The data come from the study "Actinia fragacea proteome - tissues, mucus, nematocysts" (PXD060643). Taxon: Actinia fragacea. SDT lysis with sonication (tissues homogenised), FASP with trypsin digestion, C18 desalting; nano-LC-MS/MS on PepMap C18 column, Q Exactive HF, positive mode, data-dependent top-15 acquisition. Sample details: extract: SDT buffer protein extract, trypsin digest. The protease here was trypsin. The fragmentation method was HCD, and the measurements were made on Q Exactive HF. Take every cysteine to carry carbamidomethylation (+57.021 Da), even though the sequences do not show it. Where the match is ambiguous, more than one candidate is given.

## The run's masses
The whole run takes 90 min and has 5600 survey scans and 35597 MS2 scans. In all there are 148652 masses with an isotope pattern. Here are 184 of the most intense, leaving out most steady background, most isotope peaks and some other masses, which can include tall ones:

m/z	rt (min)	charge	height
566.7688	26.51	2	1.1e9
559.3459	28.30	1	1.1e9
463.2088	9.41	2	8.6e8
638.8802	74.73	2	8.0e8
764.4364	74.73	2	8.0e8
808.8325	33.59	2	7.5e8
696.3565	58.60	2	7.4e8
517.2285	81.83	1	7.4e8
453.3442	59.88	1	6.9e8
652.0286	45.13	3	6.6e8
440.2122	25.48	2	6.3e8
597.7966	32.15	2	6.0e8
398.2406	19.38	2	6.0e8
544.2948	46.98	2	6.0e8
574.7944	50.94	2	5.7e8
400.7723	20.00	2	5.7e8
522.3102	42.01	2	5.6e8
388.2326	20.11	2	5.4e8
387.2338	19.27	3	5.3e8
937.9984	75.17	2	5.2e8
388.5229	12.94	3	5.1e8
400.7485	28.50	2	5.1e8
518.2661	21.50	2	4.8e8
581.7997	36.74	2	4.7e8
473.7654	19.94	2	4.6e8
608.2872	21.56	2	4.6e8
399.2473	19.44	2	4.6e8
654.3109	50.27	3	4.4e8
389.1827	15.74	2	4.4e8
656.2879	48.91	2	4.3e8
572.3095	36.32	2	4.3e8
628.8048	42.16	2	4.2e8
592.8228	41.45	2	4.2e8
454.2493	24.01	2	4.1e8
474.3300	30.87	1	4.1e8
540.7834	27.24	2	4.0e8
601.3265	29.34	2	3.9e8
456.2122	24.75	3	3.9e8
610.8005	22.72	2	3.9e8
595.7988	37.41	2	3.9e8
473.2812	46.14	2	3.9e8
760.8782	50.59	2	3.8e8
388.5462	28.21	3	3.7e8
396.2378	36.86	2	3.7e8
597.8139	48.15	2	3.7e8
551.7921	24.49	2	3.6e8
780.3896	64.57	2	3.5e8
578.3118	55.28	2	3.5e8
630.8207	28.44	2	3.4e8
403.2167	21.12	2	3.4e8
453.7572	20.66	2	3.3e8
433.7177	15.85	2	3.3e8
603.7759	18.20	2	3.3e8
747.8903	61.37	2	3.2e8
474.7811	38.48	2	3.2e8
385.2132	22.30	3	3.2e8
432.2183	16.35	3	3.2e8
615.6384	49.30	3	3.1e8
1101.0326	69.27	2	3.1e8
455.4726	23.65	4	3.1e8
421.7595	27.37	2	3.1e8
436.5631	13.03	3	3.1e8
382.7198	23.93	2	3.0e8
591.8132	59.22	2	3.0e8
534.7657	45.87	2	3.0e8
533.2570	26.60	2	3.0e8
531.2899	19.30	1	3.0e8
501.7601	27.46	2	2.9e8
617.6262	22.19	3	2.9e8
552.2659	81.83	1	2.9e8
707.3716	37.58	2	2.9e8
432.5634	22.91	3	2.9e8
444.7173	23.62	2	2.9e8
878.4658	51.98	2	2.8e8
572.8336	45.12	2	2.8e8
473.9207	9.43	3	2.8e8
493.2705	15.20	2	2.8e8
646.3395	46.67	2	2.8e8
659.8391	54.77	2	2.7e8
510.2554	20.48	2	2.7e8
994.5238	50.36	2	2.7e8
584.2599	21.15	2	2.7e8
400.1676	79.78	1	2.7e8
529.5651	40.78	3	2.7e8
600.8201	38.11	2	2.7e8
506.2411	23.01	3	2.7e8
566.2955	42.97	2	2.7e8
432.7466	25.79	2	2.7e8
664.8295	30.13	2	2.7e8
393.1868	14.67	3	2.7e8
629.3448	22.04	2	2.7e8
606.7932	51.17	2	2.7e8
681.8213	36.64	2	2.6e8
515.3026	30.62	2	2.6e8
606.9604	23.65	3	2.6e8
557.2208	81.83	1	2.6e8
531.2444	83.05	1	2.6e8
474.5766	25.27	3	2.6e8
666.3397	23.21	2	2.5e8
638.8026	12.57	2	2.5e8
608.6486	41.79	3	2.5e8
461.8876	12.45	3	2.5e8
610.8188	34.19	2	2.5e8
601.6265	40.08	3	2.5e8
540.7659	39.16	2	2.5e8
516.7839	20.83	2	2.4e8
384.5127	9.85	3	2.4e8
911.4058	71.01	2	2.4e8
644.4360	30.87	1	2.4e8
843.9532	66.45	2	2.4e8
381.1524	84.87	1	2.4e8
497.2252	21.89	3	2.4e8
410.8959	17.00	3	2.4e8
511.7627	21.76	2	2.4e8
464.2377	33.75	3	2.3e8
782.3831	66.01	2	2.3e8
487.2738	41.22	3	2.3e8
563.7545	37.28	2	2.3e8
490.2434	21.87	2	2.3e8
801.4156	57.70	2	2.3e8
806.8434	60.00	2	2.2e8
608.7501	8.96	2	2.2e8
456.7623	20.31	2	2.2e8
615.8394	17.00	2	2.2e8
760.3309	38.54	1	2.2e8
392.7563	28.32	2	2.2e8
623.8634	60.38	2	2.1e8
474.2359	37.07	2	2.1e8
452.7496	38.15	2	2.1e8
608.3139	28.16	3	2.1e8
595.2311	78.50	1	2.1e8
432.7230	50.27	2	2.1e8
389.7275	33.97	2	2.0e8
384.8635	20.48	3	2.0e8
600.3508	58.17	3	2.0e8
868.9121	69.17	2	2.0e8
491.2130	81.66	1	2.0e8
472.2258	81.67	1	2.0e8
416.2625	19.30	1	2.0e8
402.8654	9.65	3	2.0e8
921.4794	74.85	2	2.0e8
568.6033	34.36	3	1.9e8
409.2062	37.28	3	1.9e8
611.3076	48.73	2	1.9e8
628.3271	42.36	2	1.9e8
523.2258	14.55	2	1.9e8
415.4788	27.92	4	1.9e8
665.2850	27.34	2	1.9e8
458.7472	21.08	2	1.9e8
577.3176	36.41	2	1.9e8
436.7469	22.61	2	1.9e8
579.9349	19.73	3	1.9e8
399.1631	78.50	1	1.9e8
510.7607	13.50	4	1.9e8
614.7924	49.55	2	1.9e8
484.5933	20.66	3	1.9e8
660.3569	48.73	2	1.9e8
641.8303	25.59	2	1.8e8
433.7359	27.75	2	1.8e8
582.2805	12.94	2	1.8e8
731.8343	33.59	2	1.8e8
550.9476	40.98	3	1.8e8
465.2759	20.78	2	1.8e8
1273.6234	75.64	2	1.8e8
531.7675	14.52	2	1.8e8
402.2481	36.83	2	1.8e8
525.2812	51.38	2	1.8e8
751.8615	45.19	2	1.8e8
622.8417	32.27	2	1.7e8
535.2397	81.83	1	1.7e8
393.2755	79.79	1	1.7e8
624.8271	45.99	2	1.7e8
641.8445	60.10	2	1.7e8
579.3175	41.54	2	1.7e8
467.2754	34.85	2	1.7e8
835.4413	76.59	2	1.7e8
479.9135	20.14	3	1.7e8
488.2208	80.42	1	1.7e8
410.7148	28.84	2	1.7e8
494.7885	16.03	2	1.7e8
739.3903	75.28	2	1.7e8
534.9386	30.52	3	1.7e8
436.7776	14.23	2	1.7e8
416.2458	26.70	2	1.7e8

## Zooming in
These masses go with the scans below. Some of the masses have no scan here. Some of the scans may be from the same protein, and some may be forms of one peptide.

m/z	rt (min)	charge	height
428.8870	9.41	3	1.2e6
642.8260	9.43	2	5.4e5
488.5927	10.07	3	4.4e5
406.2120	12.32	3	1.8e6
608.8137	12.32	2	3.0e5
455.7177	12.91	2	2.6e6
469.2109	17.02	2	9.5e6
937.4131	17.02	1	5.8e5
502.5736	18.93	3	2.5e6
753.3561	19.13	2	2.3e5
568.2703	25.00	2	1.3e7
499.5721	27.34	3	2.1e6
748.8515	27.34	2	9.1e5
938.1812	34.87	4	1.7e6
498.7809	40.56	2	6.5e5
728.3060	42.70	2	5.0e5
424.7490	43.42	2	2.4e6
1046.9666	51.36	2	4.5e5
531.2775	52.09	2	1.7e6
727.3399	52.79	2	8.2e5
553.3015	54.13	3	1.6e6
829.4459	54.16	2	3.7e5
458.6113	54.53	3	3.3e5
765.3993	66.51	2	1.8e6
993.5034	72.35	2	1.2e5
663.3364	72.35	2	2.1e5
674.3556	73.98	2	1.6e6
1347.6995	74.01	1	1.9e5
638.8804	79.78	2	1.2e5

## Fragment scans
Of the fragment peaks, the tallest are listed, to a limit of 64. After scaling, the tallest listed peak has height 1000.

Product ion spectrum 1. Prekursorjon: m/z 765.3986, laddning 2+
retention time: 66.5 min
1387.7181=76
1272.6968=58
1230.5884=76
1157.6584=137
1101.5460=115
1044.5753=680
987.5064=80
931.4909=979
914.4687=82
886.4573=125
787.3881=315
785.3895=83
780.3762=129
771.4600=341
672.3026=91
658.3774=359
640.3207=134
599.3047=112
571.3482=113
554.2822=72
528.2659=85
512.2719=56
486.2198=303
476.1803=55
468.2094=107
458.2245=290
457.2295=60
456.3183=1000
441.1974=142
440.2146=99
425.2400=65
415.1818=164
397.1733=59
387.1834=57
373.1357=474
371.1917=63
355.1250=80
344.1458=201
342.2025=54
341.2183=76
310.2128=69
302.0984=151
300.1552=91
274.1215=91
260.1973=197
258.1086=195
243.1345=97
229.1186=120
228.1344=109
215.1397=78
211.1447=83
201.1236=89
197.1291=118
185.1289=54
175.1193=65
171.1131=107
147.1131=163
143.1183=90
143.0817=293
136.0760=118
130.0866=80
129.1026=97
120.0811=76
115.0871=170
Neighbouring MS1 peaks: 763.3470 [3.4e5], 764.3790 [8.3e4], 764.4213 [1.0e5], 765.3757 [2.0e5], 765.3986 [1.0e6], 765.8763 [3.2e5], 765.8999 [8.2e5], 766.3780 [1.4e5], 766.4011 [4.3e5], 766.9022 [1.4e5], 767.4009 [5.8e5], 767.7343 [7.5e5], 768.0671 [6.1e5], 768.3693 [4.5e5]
Sequence: AADDLLCLSDPVLK
Estimated probability: 0.99
Source protein: Uncharacterized protein LOC116295502 (LOC116295502, A0A6P8HV56, Actinia tenebrosa)
Marked peaks:
a2 115.09
y1-18 129.10
y1-17 130.09
b2 143.08
y1 147.11
internal PV 197.13
internal LS 201.12
internal DL 229.12
b3 258.11
y2 260.20
internal LC 274.12
internal ADD 302.10
internal PVL 310.21
internal DLL 342.20
internal DDL 344.15
b4-18 355.13
b4 373.14
internal ADDL 415.18
internal DPVL 425.24
y4 456.32
internal DDLL 457.23
a5 458.22
b5-18 468.21
internal CLSD 476.18
b5 486.22
y5 571.35
b6 599.30
y6 658.38
y7 771.46
y8-17 914.47
y8 931.49
y9 1044.58
y10 1157.66
y11 1272.70
y12 1387.72

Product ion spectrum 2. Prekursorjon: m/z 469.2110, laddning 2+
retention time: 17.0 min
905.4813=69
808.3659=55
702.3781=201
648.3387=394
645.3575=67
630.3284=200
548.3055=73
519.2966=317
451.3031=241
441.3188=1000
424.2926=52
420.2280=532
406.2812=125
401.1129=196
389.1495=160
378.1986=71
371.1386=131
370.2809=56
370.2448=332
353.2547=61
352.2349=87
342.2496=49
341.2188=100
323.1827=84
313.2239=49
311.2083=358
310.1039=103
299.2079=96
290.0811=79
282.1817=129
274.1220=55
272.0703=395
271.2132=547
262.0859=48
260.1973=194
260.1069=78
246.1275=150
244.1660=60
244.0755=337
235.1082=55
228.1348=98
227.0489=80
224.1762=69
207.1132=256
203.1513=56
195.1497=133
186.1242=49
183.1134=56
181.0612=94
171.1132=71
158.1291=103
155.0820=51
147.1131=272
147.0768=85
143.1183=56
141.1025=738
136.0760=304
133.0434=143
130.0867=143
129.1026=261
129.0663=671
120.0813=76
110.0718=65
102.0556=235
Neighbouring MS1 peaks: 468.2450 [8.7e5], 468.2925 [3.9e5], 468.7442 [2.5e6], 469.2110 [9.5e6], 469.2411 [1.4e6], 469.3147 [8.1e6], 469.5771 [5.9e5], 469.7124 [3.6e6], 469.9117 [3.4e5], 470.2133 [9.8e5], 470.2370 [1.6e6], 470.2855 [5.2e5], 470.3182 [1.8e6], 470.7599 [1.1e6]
Sequence: ECEVCIK
Estimated probability: 0.99
Source protein: Mesencephalic astrocyte-derived neurotrophic factor homolog (LOC116307158, A0A6P8J5G5, Actinia tenebrosa)
Marked peaks:
a1 102.06
y1-18 129.10
y1-17 130.09
imm(C(cam)) 133.04
y1 147.11
y2 260.20
a2 262.09
b2-18 272.07
b2 290.08
internal CEV-18 371.14
internal CEV 389.15
b3-18 401.11
y3 420.23
y4 519.30
y5-18 630.33
y5 648.34
y6 808.37
Apparently also in the isolation window: AYGPGLSSGK, 2+, precursor 468.74. Ions: b2 235.11, y4 378.20, y6 548.31, y7 645.36, y8 702.38

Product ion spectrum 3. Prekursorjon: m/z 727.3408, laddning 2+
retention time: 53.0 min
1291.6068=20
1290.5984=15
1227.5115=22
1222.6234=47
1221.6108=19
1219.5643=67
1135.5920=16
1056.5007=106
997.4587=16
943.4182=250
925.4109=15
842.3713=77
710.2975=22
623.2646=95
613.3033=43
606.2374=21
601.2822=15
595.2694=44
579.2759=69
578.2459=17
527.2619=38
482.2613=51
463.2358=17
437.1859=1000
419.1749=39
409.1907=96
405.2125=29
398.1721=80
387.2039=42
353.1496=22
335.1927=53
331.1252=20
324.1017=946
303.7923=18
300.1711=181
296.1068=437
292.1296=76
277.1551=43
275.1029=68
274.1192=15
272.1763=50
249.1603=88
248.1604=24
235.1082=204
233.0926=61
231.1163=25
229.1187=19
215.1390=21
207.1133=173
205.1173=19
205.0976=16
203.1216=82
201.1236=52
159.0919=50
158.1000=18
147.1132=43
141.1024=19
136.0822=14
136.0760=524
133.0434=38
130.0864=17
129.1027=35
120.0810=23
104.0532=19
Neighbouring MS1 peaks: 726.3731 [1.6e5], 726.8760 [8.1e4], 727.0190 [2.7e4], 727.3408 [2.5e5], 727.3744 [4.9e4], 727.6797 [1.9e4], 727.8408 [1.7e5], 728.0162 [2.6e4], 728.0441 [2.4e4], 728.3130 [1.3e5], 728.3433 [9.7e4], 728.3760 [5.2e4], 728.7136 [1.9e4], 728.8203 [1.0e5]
Sequence: YAYLTNDMFSTK
Estimated probability: 0.99
Source protein: procollagen-proline 4-dioxygenase (LOC116299395, A0A6P8IE07, Actinia tenebrosa)
Marked peaks:
imm(M) 104.05
imm(F) 120.08
y1-18 129.10
y1-17 130.09
imm(Y) 136.08
y1 147.11
a2 207.11
b2 235.11
y2 248.16
internal TND 331.13
y3 335.19
b3 398.17
y4 482.26
y10-18(2+) 601.28
y5 613.30
y7 842.37
y8-18 925.41
y8 943.42
y9 1056.50
y10 1219.56
y11 1290.60
y11 M+1 1291.61

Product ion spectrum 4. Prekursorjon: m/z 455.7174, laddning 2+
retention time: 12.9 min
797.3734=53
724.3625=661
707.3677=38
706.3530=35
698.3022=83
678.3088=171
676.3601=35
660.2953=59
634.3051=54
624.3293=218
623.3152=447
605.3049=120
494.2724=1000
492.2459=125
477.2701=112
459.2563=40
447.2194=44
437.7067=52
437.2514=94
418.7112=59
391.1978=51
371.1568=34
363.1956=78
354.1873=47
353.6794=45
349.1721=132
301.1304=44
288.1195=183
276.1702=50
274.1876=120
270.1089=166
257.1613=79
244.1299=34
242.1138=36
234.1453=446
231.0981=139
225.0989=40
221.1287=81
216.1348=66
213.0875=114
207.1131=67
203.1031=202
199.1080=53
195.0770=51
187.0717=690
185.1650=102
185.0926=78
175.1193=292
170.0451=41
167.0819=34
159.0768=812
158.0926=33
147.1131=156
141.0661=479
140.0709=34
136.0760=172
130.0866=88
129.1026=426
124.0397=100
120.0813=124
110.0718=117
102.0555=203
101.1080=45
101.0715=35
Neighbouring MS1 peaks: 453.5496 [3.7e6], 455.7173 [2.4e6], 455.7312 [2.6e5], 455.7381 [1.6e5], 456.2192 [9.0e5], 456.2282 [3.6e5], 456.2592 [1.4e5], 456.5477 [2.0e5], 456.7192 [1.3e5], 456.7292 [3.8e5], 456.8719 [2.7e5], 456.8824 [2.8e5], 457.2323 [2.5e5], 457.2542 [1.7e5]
Sequence: GETEGYVR
Estimated probability: 0.99
Source protein: Lupus La protein homolog (LOC116298004, A0A6P8IAG4, Actinia tenebrosa)
Marked peaks:
imm(E) 102.06
imm(Y) 136.08
y1-17 158.09
a2 159.08
y1 175.12
b2 187.07
internal ET-28 203.10
internal ET-18 213.09
internal ET 231.10
y2-17 257.16
b3-18 270.11
y2 274.19
b3 288.12
y6-18(2+) 353.68
y3 437.25
y4 494.27
y5-18 605.30
y5 623.32
y6-18 706.35
y6 724.36

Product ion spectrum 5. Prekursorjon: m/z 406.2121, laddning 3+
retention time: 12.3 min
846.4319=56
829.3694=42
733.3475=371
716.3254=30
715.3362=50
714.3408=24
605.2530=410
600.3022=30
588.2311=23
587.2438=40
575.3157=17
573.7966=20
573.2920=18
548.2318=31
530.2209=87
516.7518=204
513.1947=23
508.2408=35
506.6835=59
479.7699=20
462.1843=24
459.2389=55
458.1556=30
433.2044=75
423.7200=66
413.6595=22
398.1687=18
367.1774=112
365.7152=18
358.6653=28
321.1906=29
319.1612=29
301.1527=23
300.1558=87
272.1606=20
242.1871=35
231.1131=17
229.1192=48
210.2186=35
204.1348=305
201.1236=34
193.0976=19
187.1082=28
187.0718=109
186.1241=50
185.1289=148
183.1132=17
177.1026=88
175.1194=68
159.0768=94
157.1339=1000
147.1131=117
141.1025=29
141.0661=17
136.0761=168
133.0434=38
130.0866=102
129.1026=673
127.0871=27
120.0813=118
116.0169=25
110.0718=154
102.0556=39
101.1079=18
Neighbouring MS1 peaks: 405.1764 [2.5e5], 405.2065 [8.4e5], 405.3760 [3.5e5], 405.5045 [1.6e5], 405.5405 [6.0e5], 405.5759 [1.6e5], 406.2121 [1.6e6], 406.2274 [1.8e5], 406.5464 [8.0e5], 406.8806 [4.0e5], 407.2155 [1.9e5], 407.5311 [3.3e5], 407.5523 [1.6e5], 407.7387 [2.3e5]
Sequence: AIDAIKGDNDGK
Estimated probability: 0.99
Source protein: Lupus La protein homolog (LOC116298004, A0A6P8IAG4, Actinia tenebrosa)
Marked peaks:
imm(K) 101.11
y1-18 129.10
y1-17 130.09
y1 147.11
a2 157.13
internal DA-28 159.08
b2 185.13
y2-18 186.12
internal DA 187.07
y2-17 187.11
internal ID-28 201.12
y2 204.13
internal ID 229.12
internal IK 242.19
a3 272.16
b3 300.16
y3-18 301.15
y3 319.16
y7-17(2+) 358.67
y7(2+) 367.18
y8(2+) 423.72
y4 433.20
y9(2+) 459.24
y10-17(2+) 508.24
y10(2+) 516.75
y5-18 530.22
y5 548.23
y11(2+) 573.29
y11(2+) M+1 573.80
y6-18 587.24
y6-17 588.23
y6 605.25
y7-18 715.34
y7-17 716.33
y7 733.35
y8 846.43

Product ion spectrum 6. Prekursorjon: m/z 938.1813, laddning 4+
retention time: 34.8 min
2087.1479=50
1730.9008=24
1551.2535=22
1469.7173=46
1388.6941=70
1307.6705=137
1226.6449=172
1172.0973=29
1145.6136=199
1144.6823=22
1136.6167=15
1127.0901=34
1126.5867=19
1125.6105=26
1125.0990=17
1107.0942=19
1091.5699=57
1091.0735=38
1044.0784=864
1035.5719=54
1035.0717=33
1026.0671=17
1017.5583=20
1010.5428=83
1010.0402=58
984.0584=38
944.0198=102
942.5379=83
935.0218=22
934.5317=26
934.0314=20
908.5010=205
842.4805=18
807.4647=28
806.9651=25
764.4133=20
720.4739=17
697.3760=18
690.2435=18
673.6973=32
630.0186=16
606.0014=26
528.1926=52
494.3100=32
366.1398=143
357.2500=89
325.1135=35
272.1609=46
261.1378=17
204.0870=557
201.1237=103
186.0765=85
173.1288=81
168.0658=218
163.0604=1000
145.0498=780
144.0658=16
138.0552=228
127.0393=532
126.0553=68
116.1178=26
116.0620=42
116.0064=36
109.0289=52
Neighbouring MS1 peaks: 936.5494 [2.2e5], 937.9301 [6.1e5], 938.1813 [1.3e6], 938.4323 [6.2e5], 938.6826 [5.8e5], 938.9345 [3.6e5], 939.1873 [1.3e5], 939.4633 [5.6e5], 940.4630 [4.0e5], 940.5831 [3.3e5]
Sequence: SIAPGTN[Glycan:HexNAc2Hex9]VSHSIILHPLK at M+1
Estimated probability: 0.90
Source protein: Translocon-associated protein subunit beta (LOC116306644, A0A6P8IZF9, Actinia tenebrosa)
Marked peaks:
ox HexNAc fragment 138.06
ox HexNAc fragment 144.07
ox HexNAc-2H2O 168.07
a2 173.13
ox HexNAc-H2O 186.08
b2 201.12
ox HexNAc 204.09
b3 272.16
y3 357.25
ox HexHexNAc 366.14
y4 494.31
ox Hex2HexNAc 528.19
y6 720.47
b15(2+) 764.41
y15(2+) 806.97
y15(2+) M+1 807.46
y16(2+) 842.48
Y0(2+) 942.54
Y1(2+) 1044.08
y10 1144.68
Y2(2+) 1145.61
Y3(2+) 1226.64
Y4(2+) 1307.67
Y5(2+) 1388.69
Y1 2087.15

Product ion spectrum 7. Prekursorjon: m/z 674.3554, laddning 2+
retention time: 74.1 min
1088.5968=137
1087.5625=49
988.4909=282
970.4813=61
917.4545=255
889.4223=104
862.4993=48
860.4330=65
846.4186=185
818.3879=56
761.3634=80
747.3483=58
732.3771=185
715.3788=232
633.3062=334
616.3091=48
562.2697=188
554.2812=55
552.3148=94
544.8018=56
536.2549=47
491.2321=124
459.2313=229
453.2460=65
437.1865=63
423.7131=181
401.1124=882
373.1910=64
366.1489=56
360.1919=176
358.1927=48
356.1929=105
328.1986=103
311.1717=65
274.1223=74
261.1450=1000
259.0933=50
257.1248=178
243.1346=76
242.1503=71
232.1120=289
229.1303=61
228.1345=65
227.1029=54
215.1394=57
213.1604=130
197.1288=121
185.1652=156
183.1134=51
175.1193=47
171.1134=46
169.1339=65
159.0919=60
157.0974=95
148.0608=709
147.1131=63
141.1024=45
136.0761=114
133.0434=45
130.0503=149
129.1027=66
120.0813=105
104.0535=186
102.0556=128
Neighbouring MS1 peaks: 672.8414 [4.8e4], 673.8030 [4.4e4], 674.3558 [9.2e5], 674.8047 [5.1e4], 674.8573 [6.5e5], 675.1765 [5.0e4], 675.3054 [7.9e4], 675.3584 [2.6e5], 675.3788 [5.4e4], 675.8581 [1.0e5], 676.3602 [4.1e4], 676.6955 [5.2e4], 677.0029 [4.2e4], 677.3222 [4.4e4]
Sequence: VGAGAPVYMAAVLE
Estimated probability: 0.99
Source protein: Histone H2A (LOC116292558, A0A6P8HLE3, Actinia tenebrosa)
Marked peaks:
imm(E) 102.06
imm(M) 104.05
a2 129.10
y1-18 130.05
imm(Y) 136.08
y1 148.06
b2 157.10
internal PV-28 169.13
internal AV 171.11
internal VL-28 185.17
internal PV 197.13
internal VL 213.16
b3 228.13
internal AAV 242.15
y2-18 243.13
internal GAGA 257.12
y2 261.15
internal MAA 274.12
a5 328.20
b5 356.19
internal PVY 360.19
internal YMA 366.15
internal MAAV 373.19
internal YMAA 437.19
b6 453.25
internal PVYM 491.23
b7 552.31
internal PVYMA 562.27
internal PVYMAA 633.31
b8 715.38
b9 846.42
b10 917.45
b11-18 970.48
b11 988.49
b12 1087.56

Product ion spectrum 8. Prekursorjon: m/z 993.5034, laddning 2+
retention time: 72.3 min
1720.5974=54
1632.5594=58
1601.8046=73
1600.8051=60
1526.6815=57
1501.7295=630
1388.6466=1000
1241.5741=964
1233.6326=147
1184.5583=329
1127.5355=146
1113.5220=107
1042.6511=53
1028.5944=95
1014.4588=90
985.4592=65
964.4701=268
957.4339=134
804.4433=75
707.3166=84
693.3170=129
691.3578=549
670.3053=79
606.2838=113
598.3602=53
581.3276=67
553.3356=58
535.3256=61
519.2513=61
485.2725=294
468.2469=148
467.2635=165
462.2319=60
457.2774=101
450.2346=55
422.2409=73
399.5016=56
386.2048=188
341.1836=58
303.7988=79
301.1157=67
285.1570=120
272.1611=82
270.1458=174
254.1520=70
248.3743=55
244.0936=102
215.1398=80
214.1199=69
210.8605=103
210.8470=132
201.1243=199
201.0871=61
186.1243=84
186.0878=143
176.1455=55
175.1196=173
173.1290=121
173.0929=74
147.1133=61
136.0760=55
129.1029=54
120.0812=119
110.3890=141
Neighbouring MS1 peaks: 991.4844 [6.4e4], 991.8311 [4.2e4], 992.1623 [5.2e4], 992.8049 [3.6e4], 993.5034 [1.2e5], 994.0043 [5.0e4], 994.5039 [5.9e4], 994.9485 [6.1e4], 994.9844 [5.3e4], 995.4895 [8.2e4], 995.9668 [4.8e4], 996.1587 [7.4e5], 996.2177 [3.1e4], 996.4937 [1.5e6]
Sequence: SLANVLFGGYGTLSSGTGER
Estimated probability: 0.99
Source protein: NAD(P) transhydrogenase, mitochondrial (LOC116305171, A0A6P8IV90, Actinia tenebrosa)
Marked peaks:
imm(F) 120.08
imm(Y) 136.08
a2 173.13
y1 175.12
internal AN 186.09
internal NV-28 186.12
b2 201.12
internal NV 214.12
internal TL 215.14
b3-18 254.15
b3 272.16
internal ANV 285.16
b4 386.20
a5 457.28
y4 462.23
b5-18 467.26
b5-17 468.25
b5 485.27
y5 519.25
b6-17 581.33
b6 598.36
y6 606.28
y7 693.32
y10 964.47
y11 1127.54
y12 1184.56
y13 1241.57
y14 1388.65
y15 1501.73
y16 1600.81
y16 M+1 1601.80

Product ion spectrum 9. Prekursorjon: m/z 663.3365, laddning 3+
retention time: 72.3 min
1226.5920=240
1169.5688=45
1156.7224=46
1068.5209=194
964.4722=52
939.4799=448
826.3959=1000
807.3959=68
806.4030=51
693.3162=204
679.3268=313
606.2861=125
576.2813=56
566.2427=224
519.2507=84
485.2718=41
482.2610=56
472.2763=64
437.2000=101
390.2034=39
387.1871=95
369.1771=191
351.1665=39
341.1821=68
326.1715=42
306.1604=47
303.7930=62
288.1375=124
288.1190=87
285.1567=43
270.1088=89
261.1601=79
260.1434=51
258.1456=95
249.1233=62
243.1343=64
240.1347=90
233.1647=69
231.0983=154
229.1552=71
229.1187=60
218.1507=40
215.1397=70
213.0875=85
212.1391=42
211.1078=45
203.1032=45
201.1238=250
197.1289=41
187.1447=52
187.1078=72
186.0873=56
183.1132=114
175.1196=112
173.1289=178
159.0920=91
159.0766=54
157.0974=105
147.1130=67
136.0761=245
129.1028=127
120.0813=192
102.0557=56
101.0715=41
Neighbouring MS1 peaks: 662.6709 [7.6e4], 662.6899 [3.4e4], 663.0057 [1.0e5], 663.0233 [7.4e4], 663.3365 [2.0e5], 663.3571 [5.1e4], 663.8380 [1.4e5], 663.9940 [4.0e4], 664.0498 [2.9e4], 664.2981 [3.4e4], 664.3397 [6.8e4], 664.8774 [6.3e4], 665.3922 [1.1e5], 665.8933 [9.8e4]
Sequence: SLANVLFGGYGTLSSGTGER at M+2
Estimated probability: 0.80
Close rivals: SLAN[Deamidated]VLFGGYGTLSSGTGER at M+1 [0.10]
Source protein: NAD(P) transhydrogenase, mitochondrial (LOC116305171, A0A6P8IV90, Actinia tenebrosa)
Marked peaks for the leading candidate:
imm(E) 102.06
imm(F) 120.08
imm(Y) 136.08
a2 173.13
y1 175.12
b2-18 183.11
b2 201.12
internal TGE-18 270.11
internal ANV 285.16
internal TGE 288.12
b4-17 369.18
b5 485.27
y5 519.25
y6 606.29
y7 693.32
y8 806.40
y10 964.47

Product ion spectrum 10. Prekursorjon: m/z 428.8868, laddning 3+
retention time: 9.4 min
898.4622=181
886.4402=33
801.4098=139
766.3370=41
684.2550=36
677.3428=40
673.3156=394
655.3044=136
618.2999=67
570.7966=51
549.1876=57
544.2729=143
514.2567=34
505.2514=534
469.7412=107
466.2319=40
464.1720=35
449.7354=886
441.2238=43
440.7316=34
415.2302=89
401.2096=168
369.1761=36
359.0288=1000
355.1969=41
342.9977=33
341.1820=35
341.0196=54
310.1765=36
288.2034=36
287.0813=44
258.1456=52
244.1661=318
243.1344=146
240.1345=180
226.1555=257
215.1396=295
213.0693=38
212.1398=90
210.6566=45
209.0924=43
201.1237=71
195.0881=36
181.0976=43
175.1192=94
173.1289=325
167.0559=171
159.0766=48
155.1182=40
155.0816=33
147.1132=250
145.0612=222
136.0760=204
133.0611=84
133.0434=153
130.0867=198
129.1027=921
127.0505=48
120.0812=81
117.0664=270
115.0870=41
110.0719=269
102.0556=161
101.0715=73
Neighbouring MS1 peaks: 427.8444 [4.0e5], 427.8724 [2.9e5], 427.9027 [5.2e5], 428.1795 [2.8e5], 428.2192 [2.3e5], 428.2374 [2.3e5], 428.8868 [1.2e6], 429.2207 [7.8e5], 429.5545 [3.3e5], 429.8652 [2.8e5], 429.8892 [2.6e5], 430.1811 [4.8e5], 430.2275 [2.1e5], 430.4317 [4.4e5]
Sequence: GSLEPKEEGNPK
Estimated probability: 0.99
Source protein: Mesencephalic astrocyte-derived neurotrophic factor homolog (LOC116307158, A0A6P8J5G5, Actinia tenebrosa)
Marked peaks:
imm(E) 102.06
a2 117.07
b2-18 127.05
y1-18 129.10
y1-17 130.09
b2 145.06
y1 147.11
internal SL-28 173.13
internal SL 201.12
internal LE-28 215.14
y2-18 226.16
b3-18 240.13
internal LE 243.13
y2 244.17
b3 258.15
y3-17 341.18
internal EPK 355.20
b4-18 369.18
y7(2+) 401.21
y4 415.23
y8-18(2+) 440.73
y8-17(2+) 441.22
y8(2+) 449.74
b5-18 466.23
y9-18(2+) 505.25
y9(2+) 514.26
y5 544.27
y10(2+) 570.80
y6-18 655.30
y6 673.32
y7 801.41
y8 898.46

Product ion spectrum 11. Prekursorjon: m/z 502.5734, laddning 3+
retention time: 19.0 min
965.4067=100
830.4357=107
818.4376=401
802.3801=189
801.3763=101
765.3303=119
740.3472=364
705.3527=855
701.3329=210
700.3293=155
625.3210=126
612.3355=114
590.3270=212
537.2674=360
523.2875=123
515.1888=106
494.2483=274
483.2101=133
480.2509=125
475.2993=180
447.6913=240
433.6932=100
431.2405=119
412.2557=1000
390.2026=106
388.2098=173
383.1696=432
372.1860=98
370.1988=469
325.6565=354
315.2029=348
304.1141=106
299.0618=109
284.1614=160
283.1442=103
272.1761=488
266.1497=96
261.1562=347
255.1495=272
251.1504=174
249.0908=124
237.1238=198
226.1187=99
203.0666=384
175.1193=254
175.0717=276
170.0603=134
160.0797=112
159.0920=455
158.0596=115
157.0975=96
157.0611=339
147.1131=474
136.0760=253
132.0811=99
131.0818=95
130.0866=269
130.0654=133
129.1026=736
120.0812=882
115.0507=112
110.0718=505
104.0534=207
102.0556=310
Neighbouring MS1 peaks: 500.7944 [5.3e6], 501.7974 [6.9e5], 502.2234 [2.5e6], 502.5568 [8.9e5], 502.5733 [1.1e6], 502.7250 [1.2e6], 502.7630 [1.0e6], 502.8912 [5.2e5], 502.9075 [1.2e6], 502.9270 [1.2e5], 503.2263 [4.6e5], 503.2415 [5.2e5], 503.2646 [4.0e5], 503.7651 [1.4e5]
Sequence: HIHFDDEAEPPAK
Estimated probability: 0.99
Source protein: Lupus La protein homolog (LOC116298004, A0A6P8IAG4, Actinia tenebrosa)
Marked peaks:
imm(E) 102.06
imm(H) 110.07
imm(F) 120.08
y1-18 129.10
y1-17 130.09
y1 147.11
b2 251.15
internal PPA 266.15
y3 315.20
b5(2+) 325.66
b3-18 370.20
b6(2+) 383.17
b3 388.21
y4 412.26
b7(2+) 447.69
b8(2+) 483.21
internal HFDD 515.19
y5-18 523.29
y6 612.34
b6 765.33
b8 965.41

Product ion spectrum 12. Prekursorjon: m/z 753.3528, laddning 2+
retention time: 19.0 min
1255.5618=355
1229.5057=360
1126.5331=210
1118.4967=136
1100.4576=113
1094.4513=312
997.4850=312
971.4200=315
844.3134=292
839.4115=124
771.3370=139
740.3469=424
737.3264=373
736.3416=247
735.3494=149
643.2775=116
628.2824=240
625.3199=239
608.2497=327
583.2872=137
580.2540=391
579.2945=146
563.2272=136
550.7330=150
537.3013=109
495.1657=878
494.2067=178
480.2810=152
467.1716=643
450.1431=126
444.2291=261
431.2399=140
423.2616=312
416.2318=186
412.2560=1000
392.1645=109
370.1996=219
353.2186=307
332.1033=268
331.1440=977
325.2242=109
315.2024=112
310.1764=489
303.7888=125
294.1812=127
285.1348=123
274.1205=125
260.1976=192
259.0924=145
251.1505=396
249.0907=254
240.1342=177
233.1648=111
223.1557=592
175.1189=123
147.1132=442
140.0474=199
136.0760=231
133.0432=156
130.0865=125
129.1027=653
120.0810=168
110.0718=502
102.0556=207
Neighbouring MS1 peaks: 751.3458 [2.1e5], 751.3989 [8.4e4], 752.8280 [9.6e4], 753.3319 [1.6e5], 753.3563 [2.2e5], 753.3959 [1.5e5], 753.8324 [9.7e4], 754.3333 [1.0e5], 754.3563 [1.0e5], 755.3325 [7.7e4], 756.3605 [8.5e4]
The same neutral mass as scan 11, at another charge and at about the same time. Recurring here: that scan's b2, y1, y3 and y4.
Sequence: HIHFDDEAEPPAK
Estimated probability: 0.99
Source protein: Lupus La protein homolog (LOC116298004, A0A6P8IAG4, Actinia tenebrosa)
Marked peaks:
imm(E) 102.06
imm(H) 110.07
imm(F) 120.08
y1-18 129.10
y1-17 130.09
y1 147.11
a2 223.16
b2 251.15
y3 315.20
b3-18 370.20
y4 412.26
y11(2+) 628.28
y9 971.42
b9 1094.45
y10 1118.50
y11 1255.56

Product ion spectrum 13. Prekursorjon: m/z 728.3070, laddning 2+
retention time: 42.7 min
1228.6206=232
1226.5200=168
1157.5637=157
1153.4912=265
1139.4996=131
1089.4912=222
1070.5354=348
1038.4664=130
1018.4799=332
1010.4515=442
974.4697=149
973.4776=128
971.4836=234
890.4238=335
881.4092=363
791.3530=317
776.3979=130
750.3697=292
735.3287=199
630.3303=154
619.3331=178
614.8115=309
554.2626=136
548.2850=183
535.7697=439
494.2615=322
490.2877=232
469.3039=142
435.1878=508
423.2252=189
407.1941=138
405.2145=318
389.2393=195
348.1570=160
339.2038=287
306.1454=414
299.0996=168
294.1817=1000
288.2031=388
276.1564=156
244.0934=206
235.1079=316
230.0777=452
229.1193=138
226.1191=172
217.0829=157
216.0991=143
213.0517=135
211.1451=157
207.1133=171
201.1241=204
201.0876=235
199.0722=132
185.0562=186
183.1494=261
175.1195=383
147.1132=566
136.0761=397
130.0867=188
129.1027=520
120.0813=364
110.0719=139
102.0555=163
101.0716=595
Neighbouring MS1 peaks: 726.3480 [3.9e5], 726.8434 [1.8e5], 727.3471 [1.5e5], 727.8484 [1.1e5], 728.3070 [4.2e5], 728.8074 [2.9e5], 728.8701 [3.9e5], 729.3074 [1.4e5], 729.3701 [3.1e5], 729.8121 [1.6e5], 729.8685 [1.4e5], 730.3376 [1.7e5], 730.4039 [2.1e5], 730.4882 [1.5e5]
Sequence: DNSEEMMETIEK
Estimated probability: 0.99
Source protein: procollagen-proline 4-dioxygenase (LOC116299395, A0A6P8IE07, Actinia tenebrosa)
Marked peaks:
imm(E) 102.06
y1-18 129.10
y1-17 130.09
y1 147.11
b2-17 213.05
b2 230.08
y2 276.16
b3-18 299.10
y3 389.24
y4 490.29
y5 619.33
y6 750.37
y7 881.41
y8 1010.45
y9 1139.50
y10 1226.52

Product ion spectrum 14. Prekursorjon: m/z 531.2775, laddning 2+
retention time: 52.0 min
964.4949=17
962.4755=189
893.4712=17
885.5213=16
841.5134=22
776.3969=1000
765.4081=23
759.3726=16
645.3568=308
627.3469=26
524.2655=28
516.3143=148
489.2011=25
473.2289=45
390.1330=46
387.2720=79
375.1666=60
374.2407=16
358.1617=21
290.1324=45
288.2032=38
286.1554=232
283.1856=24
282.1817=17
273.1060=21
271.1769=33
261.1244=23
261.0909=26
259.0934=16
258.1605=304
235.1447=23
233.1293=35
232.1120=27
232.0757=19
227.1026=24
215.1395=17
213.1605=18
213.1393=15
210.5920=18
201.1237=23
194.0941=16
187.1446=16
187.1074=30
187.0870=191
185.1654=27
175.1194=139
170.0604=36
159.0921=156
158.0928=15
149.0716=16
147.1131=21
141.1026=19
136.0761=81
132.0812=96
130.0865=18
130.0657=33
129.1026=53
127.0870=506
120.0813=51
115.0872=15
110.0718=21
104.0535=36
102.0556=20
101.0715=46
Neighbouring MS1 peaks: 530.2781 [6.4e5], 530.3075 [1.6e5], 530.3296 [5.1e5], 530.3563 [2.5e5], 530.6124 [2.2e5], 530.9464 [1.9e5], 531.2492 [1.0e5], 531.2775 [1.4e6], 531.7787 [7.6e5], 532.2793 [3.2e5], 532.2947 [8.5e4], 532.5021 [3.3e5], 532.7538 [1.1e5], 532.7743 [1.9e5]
Sequence: VWMEEVLR
Estimated probability: 0.99
Source protein: procollagen-proline 4-dioxygenase (LOC116299395, A0A6P8IE07, Actinia tenebrosa)
Marked peaks:
imm(E) 102.06
imm(M) 104.05
y1-17 158.09
imm(W) 159.09
y1 175.12
internal VL-28 185.17
internal VL 213.16
a2 258.16
internal EE 259.09
internal ME 261.09
y2-17 271.18
b2 286.16
y2 288.20
internal EEV 358.16
y3 387.27
internal MEE 390.13
y7-17(2+) 473.23
internal MEEV 489.20
y4 516.31
y5-18 627.35
y5 645.36
y6-17 759.37
y6 776.40
y7 962.48

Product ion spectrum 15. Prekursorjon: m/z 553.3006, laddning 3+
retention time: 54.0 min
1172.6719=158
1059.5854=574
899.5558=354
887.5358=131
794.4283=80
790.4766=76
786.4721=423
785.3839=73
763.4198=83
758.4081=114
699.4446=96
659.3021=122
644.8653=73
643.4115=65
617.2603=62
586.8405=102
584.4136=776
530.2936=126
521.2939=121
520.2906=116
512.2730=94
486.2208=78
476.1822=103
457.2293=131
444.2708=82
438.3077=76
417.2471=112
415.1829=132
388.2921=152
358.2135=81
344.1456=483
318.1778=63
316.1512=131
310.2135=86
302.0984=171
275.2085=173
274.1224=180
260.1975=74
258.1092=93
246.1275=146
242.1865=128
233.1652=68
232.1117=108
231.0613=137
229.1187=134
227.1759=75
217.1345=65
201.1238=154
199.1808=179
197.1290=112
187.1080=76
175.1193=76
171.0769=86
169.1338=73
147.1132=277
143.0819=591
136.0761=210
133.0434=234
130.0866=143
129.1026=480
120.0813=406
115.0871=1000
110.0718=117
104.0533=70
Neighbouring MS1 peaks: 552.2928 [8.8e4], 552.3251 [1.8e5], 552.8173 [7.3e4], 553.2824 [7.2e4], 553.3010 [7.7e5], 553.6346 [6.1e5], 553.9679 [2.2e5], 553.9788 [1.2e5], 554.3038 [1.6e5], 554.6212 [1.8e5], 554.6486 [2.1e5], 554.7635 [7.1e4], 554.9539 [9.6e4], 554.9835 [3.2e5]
Compared with scan 1, this peptide measures about 128.10 Da heavier. The peaks in common include scan 1's b2, b3, b5 and y1. Shifted by that mass: scan 1's y2 to 388.29 (y3 here), y4 to 584.41 (y5 here), y5 to 699.44 (y6 here), y6 to 786.47 (y7 here), y7 to 899.56 (y8 here).
Sequence: AADDLLCLSDPVLKK
Estimated probability: 0.99
Source protein: Uncharacterized protein LOC116295502 (LOC116295502, A0A6P8HV56, Actinia tenebrosa)
Marked peaks:
a2 115.09
y1-18 129.10
y1-17 130.09
imm(C(cam)) 133.04
b2 143.08
y1 147.11
internal PV-28 169.13
internal PV 197.13
internal LL-28 199.18
internal LS 201.12
internal LL 227.18
internal DL 229.12
internal DD 231.06
internal LK 242.19
internal LC-28 246.13
b3 258.11
internal LC 274.12
y2 275.21
internal ADD 302.10
internal PVL 310.21
internal LSD 316.15
internal DDL 344.15
y3 388.29
internal ADDL 415.18
internal PVLK 438.31
internal DDLL 457.23
internal CLSD 476.18
b5 486.22
y9-18(2+) 521.29
y9(2+) 530.29
y5 584.41
y10(2+) 586.84
y6 699.44
y13(2+) 758.41
y7 786.47
y8 899.56
y9 1059.59
y10 1172.67

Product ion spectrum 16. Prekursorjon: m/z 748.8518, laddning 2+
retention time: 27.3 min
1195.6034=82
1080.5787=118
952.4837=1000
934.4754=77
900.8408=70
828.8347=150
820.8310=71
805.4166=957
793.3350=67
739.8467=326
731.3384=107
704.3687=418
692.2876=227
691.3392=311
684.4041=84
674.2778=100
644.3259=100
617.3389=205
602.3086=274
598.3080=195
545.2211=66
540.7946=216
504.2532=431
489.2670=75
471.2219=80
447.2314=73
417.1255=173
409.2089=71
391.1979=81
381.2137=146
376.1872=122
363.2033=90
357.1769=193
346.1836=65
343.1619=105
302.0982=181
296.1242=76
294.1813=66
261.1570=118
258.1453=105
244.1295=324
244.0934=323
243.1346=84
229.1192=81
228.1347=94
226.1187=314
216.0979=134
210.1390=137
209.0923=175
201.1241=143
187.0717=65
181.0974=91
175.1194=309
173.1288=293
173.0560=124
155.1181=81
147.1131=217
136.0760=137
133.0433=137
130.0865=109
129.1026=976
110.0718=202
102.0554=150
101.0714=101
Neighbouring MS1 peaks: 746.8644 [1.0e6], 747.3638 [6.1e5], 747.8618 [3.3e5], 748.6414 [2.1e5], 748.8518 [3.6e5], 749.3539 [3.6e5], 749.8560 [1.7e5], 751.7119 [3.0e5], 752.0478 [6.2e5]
Sequence: DGEDKFTSLGTGNR
Estimated probability: 0.99
Source protein: procollagen-proline 4-dioxygenase (LOC116299395, A0A6P8IE07, Actinia tenebrosa)
Marked peaks:
imm(E) 102.06
b2 173.06
internal SL-28 173.13
y1 175.12
internal GE 187.07
internal SL 201.12
internal GTG 216.10
internal DK 244.13
internal SLG 258.15
b3 302.10
y3 346.18
internal DKF 391.20
b4 417.13
y4 447.23
y5 504.25
y10(2+) 540.79
b5 545.22
y11(2+) 598.31
y6 617.34
b6-18 674.28
y13(2+) 691.34
b6 692.29
y7 704.37
parent-18(2+) 739.85
b7 793.34
y8 805.42
y9-18 934.48
y9 952.48
y10 1080.58
y11 1195.60

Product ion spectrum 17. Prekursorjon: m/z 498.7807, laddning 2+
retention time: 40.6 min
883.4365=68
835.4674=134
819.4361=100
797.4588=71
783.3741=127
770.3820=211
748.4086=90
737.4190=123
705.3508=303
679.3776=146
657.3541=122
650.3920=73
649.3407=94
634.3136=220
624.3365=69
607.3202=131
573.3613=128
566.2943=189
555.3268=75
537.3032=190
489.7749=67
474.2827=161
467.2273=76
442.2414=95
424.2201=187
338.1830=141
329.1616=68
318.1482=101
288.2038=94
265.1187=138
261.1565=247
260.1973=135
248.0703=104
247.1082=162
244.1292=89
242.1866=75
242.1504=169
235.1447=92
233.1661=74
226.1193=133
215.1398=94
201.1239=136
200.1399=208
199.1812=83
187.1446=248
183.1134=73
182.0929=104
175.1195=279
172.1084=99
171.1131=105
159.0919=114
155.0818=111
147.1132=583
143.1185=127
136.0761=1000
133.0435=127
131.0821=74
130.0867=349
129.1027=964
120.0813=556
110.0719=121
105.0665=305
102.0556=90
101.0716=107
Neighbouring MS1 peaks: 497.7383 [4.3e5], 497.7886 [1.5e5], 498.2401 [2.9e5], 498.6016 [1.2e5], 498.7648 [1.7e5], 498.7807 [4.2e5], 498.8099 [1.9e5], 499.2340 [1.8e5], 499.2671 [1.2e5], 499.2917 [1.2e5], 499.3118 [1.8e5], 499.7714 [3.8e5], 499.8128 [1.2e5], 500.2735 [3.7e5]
Sequence: QAFLLYNK
Estimated probability: 0.99
Source protein: Spartin-like (LOC116295641, A0A6P8HVI6, Actinia tenebrosa)
Marked peaks:
a1 101.07
imm(F) 120.08
y1-18 129.10
y1-17 130.09
imm(Y) 136.08
y1 147.11
a2 172.11
b2-18 182.09
y2-17 244.13
y2 261.16
b3-18 329.16
y3 424.22
b4-18 442.24
parent-18(2+) 489.77
y4 537.30
b5-18 555.33
y5 650.39
y6 797.46

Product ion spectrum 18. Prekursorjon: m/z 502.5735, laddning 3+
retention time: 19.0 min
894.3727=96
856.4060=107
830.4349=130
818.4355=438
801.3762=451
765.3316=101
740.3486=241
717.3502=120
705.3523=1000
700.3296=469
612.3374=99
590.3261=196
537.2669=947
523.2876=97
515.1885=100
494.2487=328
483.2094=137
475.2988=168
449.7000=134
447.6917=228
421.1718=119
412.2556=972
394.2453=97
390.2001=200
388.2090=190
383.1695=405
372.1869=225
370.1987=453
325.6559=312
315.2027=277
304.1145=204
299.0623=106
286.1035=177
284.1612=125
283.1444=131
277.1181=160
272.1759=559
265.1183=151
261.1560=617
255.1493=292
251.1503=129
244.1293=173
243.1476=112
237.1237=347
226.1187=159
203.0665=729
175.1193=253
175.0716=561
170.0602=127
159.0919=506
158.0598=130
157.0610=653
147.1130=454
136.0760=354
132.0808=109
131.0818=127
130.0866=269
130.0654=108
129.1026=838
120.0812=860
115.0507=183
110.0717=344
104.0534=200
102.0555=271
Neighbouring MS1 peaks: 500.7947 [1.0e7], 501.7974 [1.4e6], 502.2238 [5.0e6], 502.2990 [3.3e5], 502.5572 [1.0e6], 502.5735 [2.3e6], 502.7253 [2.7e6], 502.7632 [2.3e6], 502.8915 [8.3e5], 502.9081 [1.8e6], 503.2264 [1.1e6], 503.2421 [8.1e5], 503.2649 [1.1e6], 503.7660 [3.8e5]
Same precursor as scan 11 and at about the same time. Shared peaks include that scan's b6, b6(2+), b7(2+), b8(2+), y1, y3, y4 and y6.
Sequence: HIHFDDEAEPPAK
Estimated probability: 0.99
Source protein: Lupus La protein homolog (LOC116298004, A0A6P8IAG4, Actinia tenebrosa)
Marked peaks:
imm(E) 102.06
imm(H) 110.07
imm(F) 120.08
y1-18 129.10
y1-17 130.09
y1 147.11
b2 251.15
y3 315.20
b5(2+) 325.66
b3-18 370.20
b6(2+) 383.17
b3 388.21
y4-18 394.25
y4 412.26
b7(2+) 447.69
b8(2+) 483.21
internal HFDD 515.19
y5-18 523.29
y6 612.34
b6 765.33
y8 856.41
b7 894.37

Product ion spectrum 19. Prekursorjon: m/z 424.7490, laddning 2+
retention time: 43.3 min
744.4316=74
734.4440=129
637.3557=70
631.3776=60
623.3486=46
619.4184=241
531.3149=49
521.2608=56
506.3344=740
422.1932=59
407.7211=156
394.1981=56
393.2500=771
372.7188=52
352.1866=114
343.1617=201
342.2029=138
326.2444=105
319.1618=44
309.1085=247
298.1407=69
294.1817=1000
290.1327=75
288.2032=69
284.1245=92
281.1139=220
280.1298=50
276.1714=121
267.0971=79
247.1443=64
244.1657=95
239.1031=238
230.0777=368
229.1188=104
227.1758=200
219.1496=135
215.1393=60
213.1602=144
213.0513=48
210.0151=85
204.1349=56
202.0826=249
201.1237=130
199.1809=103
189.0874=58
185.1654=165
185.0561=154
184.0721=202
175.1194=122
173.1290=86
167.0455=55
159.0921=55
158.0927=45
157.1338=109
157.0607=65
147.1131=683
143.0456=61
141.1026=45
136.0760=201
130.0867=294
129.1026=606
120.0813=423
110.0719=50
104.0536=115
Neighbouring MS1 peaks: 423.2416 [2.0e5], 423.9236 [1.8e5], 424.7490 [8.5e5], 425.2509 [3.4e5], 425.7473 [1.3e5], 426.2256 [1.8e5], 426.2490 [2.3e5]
Sequence: NDLIVFK
Estimated probability: 0.99
Source protein: Uncharacterized protein LOC116295502 (LOC116295502, A0A6P8HV56, Actinia tenebrosa)
Marked peaks:
imm(F) 120.08
y1-18 129.10
y1-17 130.09
y1 147.11
internal IV-28 185.17
internal LI-28 199.18
internal DL-28 201.12
a2 202.08
b2-17 213.05
internal IV 213.16
internal VF-28 219.15
internal LI 227.18
internal DL 229.12
b2 230.08
internal VF 247.14
y2-18 276.17
y2 294.18
internal LIV 326.24
internal DLI 342.20
b3 343.16
y3 393.25
y4 506.33
y5 619.42
y6 734.44

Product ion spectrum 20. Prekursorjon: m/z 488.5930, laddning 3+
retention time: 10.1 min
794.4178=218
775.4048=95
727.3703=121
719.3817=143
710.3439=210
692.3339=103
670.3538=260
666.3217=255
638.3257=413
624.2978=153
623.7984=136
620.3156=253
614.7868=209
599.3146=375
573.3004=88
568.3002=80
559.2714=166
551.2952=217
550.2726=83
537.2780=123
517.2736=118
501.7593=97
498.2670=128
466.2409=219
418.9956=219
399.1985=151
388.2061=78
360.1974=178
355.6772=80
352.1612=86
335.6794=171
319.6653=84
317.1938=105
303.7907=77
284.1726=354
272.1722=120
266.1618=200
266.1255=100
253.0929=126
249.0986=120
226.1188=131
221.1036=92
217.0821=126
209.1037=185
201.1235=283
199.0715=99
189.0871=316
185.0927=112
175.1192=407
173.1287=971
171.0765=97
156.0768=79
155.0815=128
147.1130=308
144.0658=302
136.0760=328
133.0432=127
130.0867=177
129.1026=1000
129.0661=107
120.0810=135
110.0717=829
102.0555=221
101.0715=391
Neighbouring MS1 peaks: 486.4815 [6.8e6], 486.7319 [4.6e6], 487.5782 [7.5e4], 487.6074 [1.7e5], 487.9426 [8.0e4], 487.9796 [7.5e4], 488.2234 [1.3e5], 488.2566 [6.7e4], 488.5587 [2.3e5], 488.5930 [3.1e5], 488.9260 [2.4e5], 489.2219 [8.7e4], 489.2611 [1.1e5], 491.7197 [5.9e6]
Sequence: SLQHATVQTVDHK
Estimated probability: 0.99
Source protein: Spartin-like (LOC116295641, A0A6P8HVI6, Actinia tenebrosa)
Marked peaks:
imm(Q) 101.07
imm(H) 110.07
y1-18 129.10
y1-17 130.09
y1 147.11
a2 173.13
b2 201.12
internal HA 209.10
internal DH 253.09
internal QH 266.13
y2-18 266.16
y2 284.17
b6(2+) 319.67
internal VDH 352.16
y6-17(2+) 355.68
b7-18(2+) 360.20
y3 399.20
b4 466.24
y4 498.27
b5 537.28
y10(2+) 568.30
y5 599.31
b6-18 620.32
b6 638.33
y6-17 710.34
b7-18 719.38
y6 727.37

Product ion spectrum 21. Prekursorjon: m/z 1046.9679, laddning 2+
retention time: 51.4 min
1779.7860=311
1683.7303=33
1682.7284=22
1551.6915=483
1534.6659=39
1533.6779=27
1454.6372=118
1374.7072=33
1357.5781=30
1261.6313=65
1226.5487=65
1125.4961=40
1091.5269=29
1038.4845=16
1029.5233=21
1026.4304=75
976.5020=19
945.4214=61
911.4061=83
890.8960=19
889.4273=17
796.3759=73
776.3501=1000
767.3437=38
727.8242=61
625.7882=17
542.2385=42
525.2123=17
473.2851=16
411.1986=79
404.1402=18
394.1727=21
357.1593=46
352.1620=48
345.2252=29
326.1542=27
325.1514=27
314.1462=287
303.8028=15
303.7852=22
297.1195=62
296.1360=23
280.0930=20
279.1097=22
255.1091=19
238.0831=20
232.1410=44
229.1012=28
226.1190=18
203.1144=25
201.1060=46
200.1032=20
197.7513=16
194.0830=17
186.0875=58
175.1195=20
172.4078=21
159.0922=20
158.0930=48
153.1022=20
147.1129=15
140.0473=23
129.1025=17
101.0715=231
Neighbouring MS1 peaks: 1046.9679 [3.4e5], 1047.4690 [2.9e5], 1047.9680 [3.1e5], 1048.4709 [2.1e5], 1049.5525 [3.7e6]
Sequence: NAQPMPPMTVDDCYQIGR
Estimated probability: 0.99
Source protein: procollagen-proline 4-dioxygenase (LOC116299395, A0A6P8IE07, Actinia tenebrosa)
Marked peaks:
imm(Q) 101.07
a2 158.09
y1 175.12
b2 186.09
internal AQ 200.10
internal PM-28 201.11
internal QP 226.12
internal PM 229.10
y2 232.14
b3-18 296.14
b3-17 297.12
b3 314.15
internal PMP 326.15
y3 345.23
internal QPM 357.16
b4-17 394.17
b4 411.20
y4 473.29
b5-17 525.21
b5 542.24
y12(2+) 727.82
y13-18(2+) 767.34
y13(2+) 776.35
y6 796.38
y7 911.41
y16-18(2+) 945.42
y8 1026.43
y9 1125.50
y10 1226.55
y11 1357.58
y12 1454.64
y13-18 1533.68
y13-17 1534.67
y13 1551.69
y14 1682.73
y14 M+1 1683.73
y15 1779.79

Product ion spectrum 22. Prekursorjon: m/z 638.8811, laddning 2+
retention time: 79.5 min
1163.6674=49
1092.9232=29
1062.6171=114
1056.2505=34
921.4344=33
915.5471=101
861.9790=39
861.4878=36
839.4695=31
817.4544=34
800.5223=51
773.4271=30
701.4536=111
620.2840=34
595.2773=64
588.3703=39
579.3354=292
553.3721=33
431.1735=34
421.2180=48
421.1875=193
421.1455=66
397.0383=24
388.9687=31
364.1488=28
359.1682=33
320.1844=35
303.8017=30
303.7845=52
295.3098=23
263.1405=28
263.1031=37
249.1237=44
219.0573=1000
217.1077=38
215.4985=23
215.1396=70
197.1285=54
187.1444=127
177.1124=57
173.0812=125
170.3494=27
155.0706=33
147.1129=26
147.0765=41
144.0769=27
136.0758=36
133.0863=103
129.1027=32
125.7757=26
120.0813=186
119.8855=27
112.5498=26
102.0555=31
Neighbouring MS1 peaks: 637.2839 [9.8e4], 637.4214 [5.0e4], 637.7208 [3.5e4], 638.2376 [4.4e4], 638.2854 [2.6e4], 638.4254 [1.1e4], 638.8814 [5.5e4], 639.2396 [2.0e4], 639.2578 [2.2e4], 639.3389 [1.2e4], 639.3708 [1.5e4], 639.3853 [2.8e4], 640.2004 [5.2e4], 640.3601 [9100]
Sequence: unassigned

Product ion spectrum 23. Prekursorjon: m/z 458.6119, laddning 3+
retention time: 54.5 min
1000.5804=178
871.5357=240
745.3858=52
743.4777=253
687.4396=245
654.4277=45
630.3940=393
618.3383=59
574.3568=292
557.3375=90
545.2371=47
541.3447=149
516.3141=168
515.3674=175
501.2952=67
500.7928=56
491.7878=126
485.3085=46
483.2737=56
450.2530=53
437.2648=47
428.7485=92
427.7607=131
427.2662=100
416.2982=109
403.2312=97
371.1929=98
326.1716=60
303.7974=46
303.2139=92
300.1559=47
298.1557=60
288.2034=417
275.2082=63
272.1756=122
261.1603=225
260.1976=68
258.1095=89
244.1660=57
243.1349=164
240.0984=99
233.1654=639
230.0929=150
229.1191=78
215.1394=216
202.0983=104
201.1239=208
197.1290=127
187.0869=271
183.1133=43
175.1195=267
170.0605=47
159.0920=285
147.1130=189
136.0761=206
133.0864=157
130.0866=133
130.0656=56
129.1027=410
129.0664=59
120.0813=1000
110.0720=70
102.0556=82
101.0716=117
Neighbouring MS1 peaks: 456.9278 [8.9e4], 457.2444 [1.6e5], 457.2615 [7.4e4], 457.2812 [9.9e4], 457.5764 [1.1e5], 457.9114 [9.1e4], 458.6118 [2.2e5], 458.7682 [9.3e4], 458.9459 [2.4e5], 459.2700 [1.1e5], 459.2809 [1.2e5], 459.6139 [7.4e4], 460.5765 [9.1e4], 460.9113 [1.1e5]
Sequence: LFLEQIDVIKR
Estimated probability: 0.99
Source protein: Dipeptidase (LOC116300617, A0A6P8IF81, Actinia tenebrosa)
Marked peaks:
imm(Q) 101.07
imm(E) 102.06
imm(F) 120.08
y1 175.12
internal ID-28 201.12
internal LE-28 215.14
internal ID 229.12
a2 233.17
internal EQ-18 240.10
internal LE 243.13
internal EQ 258.11
b2 261.16
y2 303.21
internal LEQ 371.19
y3 416.30
y7-18(2+) 427.27
y7-17(2+) 427.76
y8-18(2+) 491.79
y8(2+) 500.79
y8(2+) M+1 501.30
y4 515.37
y9(2+) 557.34
y5 630.39
y6 743.48
y7 871.54
y8 1000.58

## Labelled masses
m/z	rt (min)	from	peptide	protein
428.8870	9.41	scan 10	GSLEPKEEGNPK	Mesencephalic astrocyte-derived neurotrophic factor homolog (A0A6P8J5G5)
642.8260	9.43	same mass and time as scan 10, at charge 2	GSLEPKEEGNPK	Mesencephalic astrocyte-derived neurotrophic factor homolog (A0A6P8J5G5)
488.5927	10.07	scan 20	SLQHATVQTVDHK	Spartin-like (A0A6P8HVI6)
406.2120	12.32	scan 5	AIDAIKGDNDGK	Lupus La protein homolog (A0A6P8IAG4)
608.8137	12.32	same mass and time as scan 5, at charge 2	AIDAIKGDNDGK	Lupus La protein homolog (A0A6P8IAG4)
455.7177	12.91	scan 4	GETEGYVR	Lupus La protein homolog (A0A6P8IAG4)
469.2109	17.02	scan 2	ECEVCIK	Mesencephalic astrocyte-derived neurotrophic factor homolog (A0A6P8J5G5)
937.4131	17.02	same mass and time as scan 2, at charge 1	ECEVCIK	Mesencephalic astrocyte-derived neurotrophic factor homolog (A0A6P8J5G5)
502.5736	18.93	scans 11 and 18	HIHFDDEAEPPAK	Lupus La protein homolog (A0A6P8IAG4)
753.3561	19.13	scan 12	HIHFDDEAEPPAK	Lupus La protein homolog (A0A6P8IAG4)
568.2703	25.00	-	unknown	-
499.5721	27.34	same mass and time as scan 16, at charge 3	DGEDKFTSLGTGNR	procollagen-proline 4-dioxygenase (A0A6P8IE07)
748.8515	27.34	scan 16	DGEDKFTSLGTGNR	procollagen-proline 4-dioxygenase (A0A6P8IE07)
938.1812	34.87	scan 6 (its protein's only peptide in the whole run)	SIAPGTN[Glycan:HexNAc2Hex9]VSHSIILHPLK at M+1	Translocon-associated protein subunit beta (A0A6P8IZF9) (rests on one peptide)
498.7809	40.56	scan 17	QAFLLYNK	Spartin-like (A0A6P8HVI6)
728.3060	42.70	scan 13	DNSEEMMETIEK	procollagen-proline 4-dioxygenase (A0A6P8IE07)
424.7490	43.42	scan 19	NDLIVFK	Uncharacterized protein LOC116295502 (A0A6P8HV56)
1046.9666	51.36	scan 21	NAQPMPPMTVDDCYQIGR	procollagen-proline 4-dioxygenase (A0A6P8IE07)
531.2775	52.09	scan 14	VWMEEVLR	procollagen-proline 4-dioxygenase (A0A6P8IE07)
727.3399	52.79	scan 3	YAYLTNDMFSTK	procollagen-proline 4-dioxygenase (A0A6P8IE07)
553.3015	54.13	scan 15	AADDLLCLSDPVLKK	Uncharacterized protein LOC116295502 (A0A6P8HV56)
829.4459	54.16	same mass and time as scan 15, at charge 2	AADDLLCLSDPVLKK	Uncharacterized protein LOC116295502 (A0A6P8HV56)
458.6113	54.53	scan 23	LFLEQIDVIKR	Dipeptidase (A0A6P8IF81)
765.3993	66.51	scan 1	AADDLLCLSDPVLK	Uncharacterized protein LOC116295502 (A0A6P8HV56)
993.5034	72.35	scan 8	SLANVLFGGYGTLSSGTGER	NAD(P) transhydrogenase, mitochondrial (A0A6P8IV90)
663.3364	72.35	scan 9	SLANVLFGGYGTLSSGTGER at M+2 (uncertain)	NAD(P) transhydrogenase, mitochondrial (A0A6P8IV90)
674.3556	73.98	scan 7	VGAGAPVYMAAVLE	Histone H2A (A0A6P8HLE3)
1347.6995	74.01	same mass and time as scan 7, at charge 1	VGAGAPVYMAAVLE	Histone H2A (A0A6P8HLE3)
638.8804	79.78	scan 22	unknown	-

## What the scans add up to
- Scans 1, 15 and 19: 3 peptides of Uncharacterized protein LOC116295502 (LOC116295502, A0A6P8HV56, Actinia tenebrosa). These scans cover residues 106-112 and 225-239 of its 270 residues.
- Scans 2 and 10: 2 peptides of Mesencephalic astrocyte-derived neurotrophic factor homolog (LOC116307158, A0A6P8J5G5, Actinia tenebrosa). These scans cover residues 28-34 and 41-52 of its 172 residues.
- Scans 3, 13, 14, 16 and 21: 5 peptides of procollagen-proline 4-dioxygenase (LOC116299395, A0A6P8IE07, Actinia tenebrosa). These scans cover residues 109-120, 159-196 and 447-460 of its 545 residues.
- Scans 4, 5, 11, 12 and 18: 3 peptides of Lupus La protein homolog (LOC116298004, A0A6P8IAG4, Actinia tenebrosa). These scans cover residues 277-284, 294-305 and 396-408 of its 413 residues.
- Scans 17 and 20: 2 peptides of Spartin-like (LOC116295641, A0A6P8HVI6, Actinia tenebrosa). These scans cover residues 34-41 and 465-477 of its 549 residues.